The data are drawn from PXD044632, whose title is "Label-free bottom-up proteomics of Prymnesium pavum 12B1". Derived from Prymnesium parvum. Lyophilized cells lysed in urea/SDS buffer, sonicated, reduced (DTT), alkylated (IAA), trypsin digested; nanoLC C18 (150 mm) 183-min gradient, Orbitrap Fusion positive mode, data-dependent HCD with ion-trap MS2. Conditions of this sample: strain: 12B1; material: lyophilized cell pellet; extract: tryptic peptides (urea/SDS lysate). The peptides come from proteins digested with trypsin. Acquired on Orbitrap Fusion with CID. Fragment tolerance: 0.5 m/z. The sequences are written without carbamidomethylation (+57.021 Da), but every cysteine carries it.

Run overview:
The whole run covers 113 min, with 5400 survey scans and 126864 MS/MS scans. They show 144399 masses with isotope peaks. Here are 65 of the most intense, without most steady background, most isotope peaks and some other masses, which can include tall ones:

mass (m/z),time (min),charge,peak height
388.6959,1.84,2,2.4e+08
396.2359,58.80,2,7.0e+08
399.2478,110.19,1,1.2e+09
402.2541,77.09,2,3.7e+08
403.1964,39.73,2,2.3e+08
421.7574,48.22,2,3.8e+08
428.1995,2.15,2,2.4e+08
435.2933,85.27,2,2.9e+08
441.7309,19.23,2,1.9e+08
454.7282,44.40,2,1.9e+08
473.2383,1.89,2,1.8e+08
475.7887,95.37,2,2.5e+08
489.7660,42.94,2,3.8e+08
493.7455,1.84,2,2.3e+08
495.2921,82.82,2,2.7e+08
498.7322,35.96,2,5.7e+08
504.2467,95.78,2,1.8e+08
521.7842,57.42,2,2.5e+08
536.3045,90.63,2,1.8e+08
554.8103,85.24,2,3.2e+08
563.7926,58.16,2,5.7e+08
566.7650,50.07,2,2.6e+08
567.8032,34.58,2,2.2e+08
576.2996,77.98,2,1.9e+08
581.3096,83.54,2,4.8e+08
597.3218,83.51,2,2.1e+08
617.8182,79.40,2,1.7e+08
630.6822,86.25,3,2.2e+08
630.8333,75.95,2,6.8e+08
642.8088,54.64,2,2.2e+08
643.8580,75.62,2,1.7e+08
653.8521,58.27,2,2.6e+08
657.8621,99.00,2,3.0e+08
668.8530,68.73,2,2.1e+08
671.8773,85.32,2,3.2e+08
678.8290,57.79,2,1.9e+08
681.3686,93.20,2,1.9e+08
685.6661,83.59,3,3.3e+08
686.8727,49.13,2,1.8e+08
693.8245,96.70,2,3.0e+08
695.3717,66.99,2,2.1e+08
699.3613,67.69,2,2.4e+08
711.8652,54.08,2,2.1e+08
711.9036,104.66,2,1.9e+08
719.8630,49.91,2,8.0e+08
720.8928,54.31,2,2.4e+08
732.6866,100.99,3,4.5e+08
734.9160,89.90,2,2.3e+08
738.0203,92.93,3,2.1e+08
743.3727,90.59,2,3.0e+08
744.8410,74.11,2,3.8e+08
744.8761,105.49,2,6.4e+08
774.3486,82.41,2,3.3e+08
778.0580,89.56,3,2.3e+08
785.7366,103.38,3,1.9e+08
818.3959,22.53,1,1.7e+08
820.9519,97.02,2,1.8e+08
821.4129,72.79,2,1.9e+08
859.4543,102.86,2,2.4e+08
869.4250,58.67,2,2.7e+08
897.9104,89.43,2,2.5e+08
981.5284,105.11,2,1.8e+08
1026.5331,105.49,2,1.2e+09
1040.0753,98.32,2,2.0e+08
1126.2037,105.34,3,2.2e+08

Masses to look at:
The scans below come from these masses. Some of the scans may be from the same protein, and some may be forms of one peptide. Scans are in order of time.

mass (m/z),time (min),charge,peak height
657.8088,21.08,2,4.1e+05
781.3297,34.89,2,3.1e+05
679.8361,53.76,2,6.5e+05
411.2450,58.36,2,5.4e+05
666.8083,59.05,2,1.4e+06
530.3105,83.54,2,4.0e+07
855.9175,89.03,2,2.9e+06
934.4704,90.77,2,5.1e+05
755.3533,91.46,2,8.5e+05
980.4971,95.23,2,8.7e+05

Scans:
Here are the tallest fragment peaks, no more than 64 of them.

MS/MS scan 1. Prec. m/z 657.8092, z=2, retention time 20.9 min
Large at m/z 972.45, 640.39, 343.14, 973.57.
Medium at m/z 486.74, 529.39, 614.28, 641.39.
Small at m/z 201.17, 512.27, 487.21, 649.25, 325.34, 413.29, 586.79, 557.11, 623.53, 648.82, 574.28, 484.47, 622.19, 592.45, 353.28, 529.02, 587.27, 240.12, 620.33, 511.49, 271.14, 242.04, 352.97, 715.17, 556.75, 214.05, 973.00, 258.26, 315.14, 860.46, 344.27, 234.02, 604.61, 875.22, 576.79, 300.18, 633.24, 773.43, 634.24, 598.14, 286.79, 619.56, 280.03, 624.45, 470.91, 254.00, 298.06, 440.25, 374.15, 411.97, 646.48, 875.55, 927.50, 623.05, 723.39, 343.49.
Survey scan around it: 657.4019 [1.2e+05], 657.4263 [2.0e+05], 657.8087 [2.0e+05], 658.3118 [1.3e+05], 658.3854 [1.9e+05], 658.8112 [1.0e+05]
Annotated peaks: y2+ at 234.02, y6+ at 592.45, y9+ at 875.55, y10+ at 972.45, y10++ at 486.74, b3+ at 214.05, b4+ at 343.14, b5+ at 440.25, b8+ at 723.39, y6-H2O+ at 574.28, a4+ at 315.14
Likeliest peptide: AAAEPPADATGESK - secure

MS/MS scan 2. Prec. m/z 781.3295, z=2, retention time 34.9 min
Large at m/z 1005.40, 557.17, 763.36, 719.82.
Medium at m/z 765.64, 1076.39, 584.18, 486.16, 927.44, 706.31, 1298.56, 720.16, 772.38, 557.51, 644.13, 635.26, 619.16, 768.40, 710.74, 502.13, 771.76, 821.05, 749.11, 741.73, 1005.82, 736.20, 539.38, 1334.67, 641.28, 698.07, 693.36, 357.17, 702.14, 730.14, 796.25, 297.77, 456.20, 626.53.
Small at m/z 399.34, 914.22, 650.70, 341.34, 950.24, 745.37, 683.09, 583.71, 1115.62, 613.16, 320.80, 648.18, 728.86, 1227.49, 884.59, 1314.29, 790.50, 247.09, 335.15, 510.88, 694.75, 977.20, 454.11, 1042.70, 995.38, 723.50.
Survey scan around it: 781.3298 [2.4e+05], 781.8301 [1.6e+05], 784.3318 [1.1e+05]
Annotated peaks: y4+ at 335.15, y8+ at 635.26, y9+ at 706.31, y12+ at 1005.40, y13+ at 1076.39, y15+ at 1334.67, b4+ at 357.17, b5+ at 486.16, b6+ at 557.17, b10+ at 927.44, b11+ at 1042.70, b14+ at 1227.49, b15+ at 1298.56, y3-NH3+ at 247.09, y7-H2O+ at 502.13, b6-H2O+ at 539.38, b8-H2O+ at 723.50, prec-H2O++ at 772.38
Likeliest peptide: GAVEEAP(ox)ADADGGAASAS - favoured

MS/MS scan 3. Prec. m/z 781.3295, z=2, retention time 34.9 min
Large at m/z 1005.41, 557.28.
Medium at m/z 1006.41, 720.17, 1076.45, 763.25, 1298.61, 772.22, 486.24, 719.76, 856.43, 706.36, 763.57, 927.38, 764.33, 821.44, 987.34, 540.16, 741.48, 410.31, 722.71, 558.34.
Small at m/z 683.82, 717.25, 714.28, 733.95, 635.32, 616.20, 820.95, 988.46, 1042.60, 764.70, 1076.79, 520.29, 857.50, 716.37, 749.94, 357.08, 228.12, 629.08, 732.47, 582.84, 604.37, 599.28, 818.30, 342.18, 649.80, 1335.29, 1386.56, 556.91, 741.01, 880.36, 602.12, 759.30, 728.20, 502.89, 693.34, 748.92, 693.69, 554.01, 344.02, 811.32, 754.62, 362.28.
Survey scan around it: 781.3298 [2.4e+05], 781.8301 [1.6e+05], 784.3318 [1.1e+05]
Annotated peaks: y7+ at 520.29, y8+ at 635.32, y9+ at 706.36, y10+ at 821.44, y12+ at 1005.41, y13+ at 1076.45, b3+ at 228.12, b4+ at 357.08, b5+ at 486.24, b6+ at 557.28, b8+ at 741.48, b9+ at 856.43, b10+ at 927.38, b11+ at 1042.60, b15+ at 1298.61, prec-H2O++ at 772.22, b6+ M+1 at 558.34, b9+ M+1 at 857.50, y12+ M+1 at 1006.41
Likeliest peptide: GAVEEAP(ox)ADADGGAASAS - favoured

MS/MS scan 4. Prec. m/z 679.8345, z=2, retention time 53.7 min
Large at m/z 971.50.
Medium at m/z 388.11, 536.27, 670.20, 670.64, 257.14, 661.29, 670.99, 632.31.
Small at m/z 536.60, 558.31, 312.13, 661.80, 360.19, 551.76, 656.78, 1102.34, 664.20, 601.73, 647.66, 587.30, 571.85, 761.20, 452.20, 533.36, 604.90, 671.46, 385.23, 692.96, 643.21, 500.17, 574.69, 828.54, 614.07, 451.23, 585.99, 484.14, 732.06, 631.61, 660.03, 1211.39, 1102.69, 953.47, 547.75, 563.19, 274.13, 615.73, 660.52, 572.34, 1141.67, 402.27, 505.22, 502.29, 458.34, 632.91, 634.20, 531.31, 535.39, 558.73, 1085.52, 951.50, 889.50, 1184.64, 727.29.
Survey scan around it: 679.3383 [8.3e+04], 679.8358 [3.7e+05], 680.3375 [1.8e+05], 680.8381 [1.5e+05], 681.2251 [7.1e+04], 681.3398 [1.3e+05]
Annotated peaks: y2+ at 274.13, y3+ at 402.27, y4+ at 531.31, y5+ at 632.31, y8+ at 971.50, y9++ at 551.76, y10++ at 615.73, b3+ at 257.14, b4+ at 388.11, b7+ at 727.29, b11+ at 1184.64, y3-NH3+ at 385.23, y8-H2O+ at 953.47, a4+ at 360.19, prec-H2O++ at 670.64
Likeliest peptide: AGQMPLETEQVR - secure

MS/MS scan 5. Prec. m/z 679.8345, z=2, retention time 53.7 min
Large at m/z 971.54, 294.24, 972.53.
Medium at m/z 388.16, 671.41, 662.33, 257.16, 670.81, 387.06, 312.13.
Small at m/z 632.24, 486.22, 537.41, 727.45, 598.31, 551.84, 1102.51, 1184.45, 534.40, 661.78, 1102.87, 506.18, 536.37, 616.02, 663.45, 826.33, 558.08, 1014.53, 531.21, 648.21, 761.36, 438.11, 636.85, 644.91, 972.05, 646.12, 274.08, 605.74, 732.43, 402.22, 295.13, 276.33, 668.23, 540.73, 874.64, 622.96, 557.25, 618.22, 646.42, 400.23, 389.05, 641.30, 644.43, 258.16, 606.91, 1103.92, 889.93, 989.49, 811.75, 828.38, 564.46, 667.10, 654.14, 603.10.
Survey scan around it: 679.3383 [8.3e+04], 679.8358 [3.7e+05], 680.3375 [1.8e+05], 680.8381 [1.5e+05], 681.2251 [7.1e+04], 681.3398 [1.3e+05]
Same precursor as scan 4 and at about the same time. The peaks in common include that scan's b4+, b7+, b11+, y2+, y3+, y4+, y5+ and y8+.
Annotated peaks: y2+ at 274.08, y3+ at 402.22, y4+ at 531.21, y5+ at 632.24, y6+ at 761.36, y8+ at 971.54, y8++ at 486.22, y9+ at 1102.51, b3+ at 257.16, b4+ at 388.16, b6+ at 598.31, b7+ at 727.45, b8+ at 828.38, b11+ at 1184.45, prec-H2O++ at 670.81, b4+ M+1 at 389.05
Likeliest peptide: AGQMPLETEQVR - secure

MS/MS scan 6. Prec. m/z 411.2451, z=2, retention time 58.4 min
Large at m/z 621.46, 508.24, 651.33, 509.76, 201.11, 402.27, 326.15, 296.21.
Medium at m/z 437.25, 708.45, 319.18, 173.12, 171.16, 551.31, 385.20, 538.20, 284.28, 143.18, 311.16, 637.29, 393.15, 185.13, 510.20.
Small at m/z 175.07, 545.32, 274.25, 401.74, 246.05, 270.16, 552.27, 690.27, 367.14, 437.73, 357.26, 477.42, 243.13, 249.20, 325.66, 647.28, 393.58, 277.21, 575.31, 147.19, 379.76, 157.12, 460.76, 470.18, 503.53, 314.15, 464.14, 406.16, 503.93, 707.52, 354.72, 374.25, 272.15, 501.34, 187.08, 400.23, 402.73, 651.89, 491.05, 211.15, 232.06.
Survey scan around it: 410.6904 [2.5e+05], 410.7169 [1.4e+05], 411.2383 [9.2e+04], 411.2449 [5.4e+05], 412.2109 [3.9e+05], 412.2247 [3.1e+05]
Annotated peaks: y1+ at 175.07, y2+ at 274.25, y3+ at 437.25, y4+ at 508.24, y5+ at 621.46, y5++ at 311.16, y6+ at 708.45, b2+ at 201.11, b3+ at 314.15, b4+ at 385.20, b6+ at 647.28, y1-H2O+ at 157.12, b3-H2O+ at 296.21, b4-H2O+ at 367.14, a2+ at 173.12, a4+ at 357.26, prec-H2O++ at 402.27
Likeliest peptide: ISIAYVR - secure

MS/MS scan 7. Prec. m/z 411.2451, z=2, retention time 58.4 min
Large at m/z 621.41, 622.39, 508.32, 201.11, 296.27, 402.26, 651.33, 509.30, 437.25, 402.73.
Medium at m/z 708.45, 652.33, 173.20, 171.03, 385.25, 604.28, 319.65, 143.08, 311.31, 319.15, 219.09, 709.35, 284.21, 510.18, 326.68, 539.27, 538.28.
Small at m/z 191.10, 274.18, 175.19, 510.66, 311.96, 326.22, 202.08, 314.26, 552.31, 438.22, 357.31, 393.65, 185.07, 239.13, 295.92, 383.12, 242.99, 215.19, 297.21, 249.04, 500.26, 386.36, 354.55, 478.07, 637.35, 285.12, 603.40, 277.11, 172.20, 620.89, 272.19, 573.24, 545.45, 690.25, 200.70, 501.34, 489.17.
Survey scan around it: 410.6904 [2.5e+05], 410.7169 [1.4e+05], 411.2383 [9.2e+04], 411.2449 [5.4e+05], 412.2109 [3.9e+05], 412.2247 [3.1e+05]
Same precursor as scan 6 and at about the same time. The peaks in common include scan 6's b4+, y1+, y2+, y3+, y4+, y5+, y5++ and y6+.
Annotated peaks: y1+ at 175.19, y2+ at 274.18, y3+ at 437.25, y4+ at 508.32, y5+ at 621.41, y5++ at 311.31, y6+ at 708.45, b2+ at 201.11, b3+ at 314.26, b4+ at 385.25, y5-H2O+ at 603.40, b3-H2O+ at 296.27, a2+ at 173.20, a4+ at 357.31, prec-H2O++ at 402.26, b4+ M+1 at 386.36, y3+ M+1 at 438.22, y6+ M+1 at 709.35
Likeliest peptide: ISIAYVR - secure

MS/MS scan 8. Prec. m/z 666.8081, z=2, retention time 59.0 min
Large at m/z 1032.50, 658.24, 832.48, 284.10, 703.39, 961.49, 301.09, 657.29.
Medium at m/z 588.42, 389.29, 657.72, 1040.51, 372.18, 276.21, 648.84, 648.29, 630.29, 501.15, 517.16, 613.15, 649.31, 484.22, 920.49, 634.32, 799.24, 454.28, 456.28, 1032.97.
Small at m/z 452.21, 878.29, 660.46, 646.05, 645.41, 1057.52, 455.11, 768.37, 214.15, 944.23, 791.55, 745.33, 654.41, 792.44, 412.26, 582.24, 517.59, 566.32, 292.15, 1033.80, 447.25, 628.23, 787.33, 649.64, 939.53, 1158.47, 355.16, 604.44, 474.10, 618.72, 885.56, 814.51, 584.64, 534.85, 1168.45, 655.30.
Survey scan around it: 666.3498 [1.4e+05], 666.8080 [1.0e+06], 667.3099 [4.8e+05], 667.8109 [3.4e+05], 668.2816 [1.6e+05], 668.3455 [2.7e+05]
Annotated peaks: y2+ at 276.21, y3+ at 389.29, y5+ at 588.42, y6+ at 703.39, y7+ at 832.48, y8+ at 961.49, y9+ at 1032.50, b2+ at 301.09, b3+ at 372.18, b4+ at 501.15, b5+ at 630.29, b6+ at 745.33, b9+ at 1057.52, b10+ at 1158.47, y7-H2O+ at 814.51, b2-NH3+ at 284.10, b3-NH3+ at 355.16, b4-NH3+ at 484.22, b5-NH3+ at 613.15, b7-NH3+ at 799.24, b9-NH3+ at 1040.51, prec-H2O++ at 658.24
Likeliest peptide: WNAEEDAQLTR - secure

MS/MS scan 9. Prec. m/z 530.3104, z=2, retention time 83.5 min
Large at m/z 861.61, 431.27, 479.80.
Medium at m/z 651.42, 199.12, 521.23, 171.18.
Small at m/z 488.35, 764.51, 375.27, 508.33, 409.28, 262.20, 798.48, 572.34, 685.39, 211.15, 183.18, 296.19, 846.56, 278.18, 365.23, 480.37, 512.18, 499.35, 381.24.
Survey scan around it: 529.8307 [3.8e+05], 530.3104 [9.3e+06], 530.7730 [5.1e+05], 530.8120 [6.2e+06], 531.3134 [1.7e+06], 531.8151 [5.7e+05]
Annotated peaks: y2+ at 262.20, y3+ at 375.27, y4+ at 488.35, y5+ at 651.42, y6+ at 764.51, y7+ at 861.61, y7++ at 431.27, y8++ at 479.80, b2+ at 199.12, b3+ at 296.19, b4+ at 409.28, b5+ at 572.34, b6+ at 685.39, b7+ at 798.48, b3-H2O+ at 278.18, a2+ at 171.18, prec-H2O++ at 521.23
Likeliest peptide: TPPIYLLSR - secure

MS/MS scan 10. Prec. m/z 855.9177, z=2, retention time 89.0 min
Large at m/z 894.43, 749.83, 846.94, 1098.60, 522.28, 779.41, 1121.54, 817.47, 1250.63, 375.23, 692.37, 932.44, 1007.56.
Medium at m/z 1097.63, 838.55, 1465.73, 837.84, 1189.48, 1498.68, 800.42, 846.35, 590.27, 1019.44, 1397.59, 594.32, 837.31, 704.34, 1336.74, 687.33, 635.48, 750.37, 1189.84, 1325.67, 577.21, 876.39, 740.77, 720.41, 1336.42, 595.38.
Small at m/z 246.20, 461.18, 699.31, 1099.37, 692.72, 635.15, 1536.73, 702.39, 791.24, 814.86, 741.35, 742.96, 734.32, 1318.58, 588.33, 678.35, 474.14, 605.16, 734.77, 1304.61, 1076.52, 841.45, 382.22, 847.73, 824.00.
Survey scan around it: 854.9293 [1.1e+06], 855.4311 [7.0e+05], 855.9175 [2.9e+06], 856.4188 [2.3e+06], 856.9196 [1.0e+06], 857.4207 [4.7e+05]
Annotated peaks: y2+ at 246.20, y3+ at 375.23, y4+ at 522.28, y5+ at 635.48, y6+ at 692.37, y7+ at 779.41, y8+ at 894.43, y9+ at 1007.56, y10+ at 1121.54, y11+ at 1250.63, y12+ at 1397.59, y12++ at 699.31, y13+ at 1498.68, y13++ at 749.83, b4+ at 461.18, b5+ at 590.27, b6+ at 704.34, b7+ at 817.47, b8+ at 932.44, b9+ at 1019.44, b10+ at 1076.52, b11+ at 1189.48, b12+ at 1336.74, b13+ at 1465.73, b14+ at 1536.73, y8-H2O+ at 876.39, b6-NH3+ at 687.33, b7-NH3+ at 800.42, b12-H2O+ at 1318.58, prec-H2O++ at 846.94
Likeliest peptide: VITM(ox)ENLDSGLFEAR - secure

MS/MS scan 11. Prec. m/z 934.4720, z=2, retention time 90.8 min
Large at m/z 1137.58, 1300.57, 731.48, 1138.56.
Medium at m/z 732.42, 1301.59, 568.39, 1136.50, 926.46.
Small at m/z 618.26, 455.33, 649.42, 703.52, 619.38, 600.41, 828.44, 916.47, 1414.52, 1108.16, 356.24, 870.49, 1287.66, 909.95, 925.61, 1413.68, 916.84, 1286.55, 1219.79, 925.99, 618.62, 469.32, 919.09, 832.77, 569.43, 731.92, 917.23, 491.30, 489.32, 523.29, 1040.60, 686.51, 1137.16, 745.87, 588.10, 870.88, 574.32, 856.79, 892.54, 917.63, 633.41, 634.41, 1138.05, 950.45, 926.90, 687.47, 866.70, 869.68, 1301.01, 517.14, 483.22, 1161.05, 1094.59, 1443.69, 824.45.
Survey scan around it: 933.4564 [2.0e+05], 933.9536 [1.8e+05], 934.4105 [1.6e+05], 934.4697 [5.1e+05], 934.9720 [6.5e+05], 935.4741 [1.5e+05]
Annotated peaks: y5+ at 491.30, y7+ at 649.42, y10+ at 926.46, y11+ at 1040.60, y12+ at 1137.58, y13+ at 1300.57, y14+ at 1413.68, b4+ at 455.33, b5+ at 568.39, b6+ at 731.48, b11+ at 1219.79, a6+ at 703.52
Likeliest peptide: VLELLYPNGGYSAETGGK - probable

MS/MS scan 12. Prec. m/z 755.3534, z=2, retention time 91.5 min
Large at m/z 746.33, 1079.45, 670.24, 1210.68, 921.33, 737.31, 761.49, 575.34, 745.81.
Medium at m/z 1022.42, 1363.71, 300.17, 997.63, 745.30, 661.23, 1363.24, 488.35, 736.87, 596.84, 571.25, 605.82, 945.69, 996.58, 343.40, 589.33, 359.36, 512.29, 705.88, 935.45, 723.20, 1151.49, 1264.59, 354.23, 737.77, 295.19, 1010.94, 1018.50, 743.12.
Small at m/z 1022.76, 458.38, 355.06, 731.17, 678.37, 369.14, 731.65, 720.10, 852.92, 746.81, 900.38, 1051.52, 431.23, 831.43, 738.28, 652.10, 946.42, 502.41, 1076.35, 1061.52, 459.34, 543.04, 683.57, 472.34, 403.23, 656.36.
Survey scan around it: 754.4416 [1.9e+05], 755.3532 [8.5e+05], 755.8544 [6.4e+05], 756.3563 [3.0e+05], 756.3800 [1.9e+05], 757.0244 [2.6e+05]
Annotated peaks: y3+ at 359.36, y5+ at 575.34, y6+ at 761.49, y7+ at 921.33, y9+ at 1079.45, y10+ at 1210.68, y10++ at 605.82, y11++ at 670.24, y12++ at 705.88, b3+ at 300.17, b4+ at 431.23, b6+ at 589.33, b8+ at 935.45, b10+ at 1151.49, b11+ at 1264.59, b12+ at 1363.71, y9-H2O+ at 1061.52, b6-H2O+ at 571.25, b7-H2O+ at 731.17, a4+ at 403.23, y4+ or b5+ at 488.35, y8+ or b9+ at 1022.42, prec-H2O++ at 746.33
Likeliest peptide: VAEMGTCWSELVK - secure

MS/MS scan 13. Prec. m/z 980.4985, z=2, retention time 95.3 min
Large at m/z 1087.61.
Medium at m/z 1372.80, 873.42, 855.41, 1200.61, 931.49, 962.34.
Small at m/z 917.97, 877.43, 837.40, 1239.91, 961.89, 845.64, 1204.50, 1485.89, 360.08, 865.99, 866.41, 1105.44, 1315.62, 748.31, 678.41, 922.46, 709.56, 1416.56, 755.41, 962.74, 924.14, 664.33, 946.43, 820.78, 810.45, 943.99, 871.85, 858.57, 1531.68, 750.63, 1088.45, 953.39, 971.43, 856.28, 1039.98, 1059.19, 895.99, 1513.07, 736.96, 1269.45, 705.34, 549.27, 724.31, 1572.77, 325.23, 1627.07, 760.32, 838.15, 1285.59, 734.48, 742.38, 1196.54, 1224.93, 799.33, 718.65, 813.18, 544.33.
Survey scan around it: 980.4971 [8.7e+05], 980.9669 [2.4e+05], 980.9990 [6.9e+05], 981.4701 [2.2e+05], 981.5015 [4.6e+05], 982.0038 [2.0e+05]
Annotated peaks: y5+ at 549.27, y6+ at 664.33, y9+ at 877.43, y11+ at 1087.61, y11++ at 544.33, y12+ at 1200.61, y13+ at 1315.62, y14+ at 1372.80, y15+ at 1485.89, y16+ at 1572.77, b9+ at 760.32, b10+ at 873.42, b9-H2O+ at 742.38, b10-H2O+ at 855.41, b10-H2O+ M+1 at 856.28, y11+ M+1 at 1088.45
Likeliest peptide: SSGGVSLGDIPLGGVDTSVSR - secure

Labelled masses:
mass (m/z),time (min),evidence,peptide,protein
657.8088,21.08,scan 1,AAAEPPADATGESK,Ribosomal L1 domain-containing protein 1 (A0AB34IFL0)
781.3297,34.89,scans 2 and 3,GAVEEAP(ox)ADADGGAASAS (uncertain),"Uncharacterized protein (A0AB34J2I2), if the peptide is right"
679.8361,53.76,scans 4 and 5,AGQMPLETEQVR,Ribosomal L1 domain-containing protein 1 (A0AB34IFL0)
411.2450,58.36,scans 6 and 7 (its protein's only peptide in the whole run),ISIAYVR,Uncharacterized protein (A0AB34JRS8) (rests on one peptide)
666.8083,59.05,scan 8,WNAEEDAQLTR,Uncharacterized protein (A0AB34J2I2)
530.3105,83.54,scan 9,TPPIYLLSR,Uncharacterized protein (A0AB34JHN5)
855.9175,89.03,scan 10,VITM(ox)ENLDSGLFEAR,Uncharacterized protein (A0AB34JHN5)
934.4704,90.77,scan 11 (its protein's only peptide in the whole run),VLELLYPNGGYSAETGGK,"Presequence protease, mitochondrial (A0AB34JBL3) (rests on one peptide)"
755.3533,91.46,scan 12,VAEMGTCWSELVK,Uncharacterized protein (A0AB34J2I2)
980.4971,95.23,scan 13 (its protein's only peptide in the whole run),SSGGVSLGDIPLGGVDTSVSR,Phosphatidate phosphatase APP1 catalytic domain-containing protein (A0AB34K0Y5) (rests on one peptide)

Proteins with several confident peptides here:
- Scans 1, 4 and 5: 2 peptides of Ribosomal L1 domain-containing protein 1 (AB1Y20_014217, A0AB34IFL0). These scans cover residues 23-36 and 78-89 of its 325 residues.
- Scans 8 and 12: 2 peptides of Uncharacterized protein (AB1Y20_006381, A0AB34J2I2). These scans cover residues 76-86 and 155-167 of its 282 residues. Scans 2 and 3 may belong here too.
- Scans 9 and 10: 2 peptides of Uncharacterized protein (AB1Y20_022613, A0AB34JHN5). These scans cover residues 37-51 and 57-65 of its 190 residues.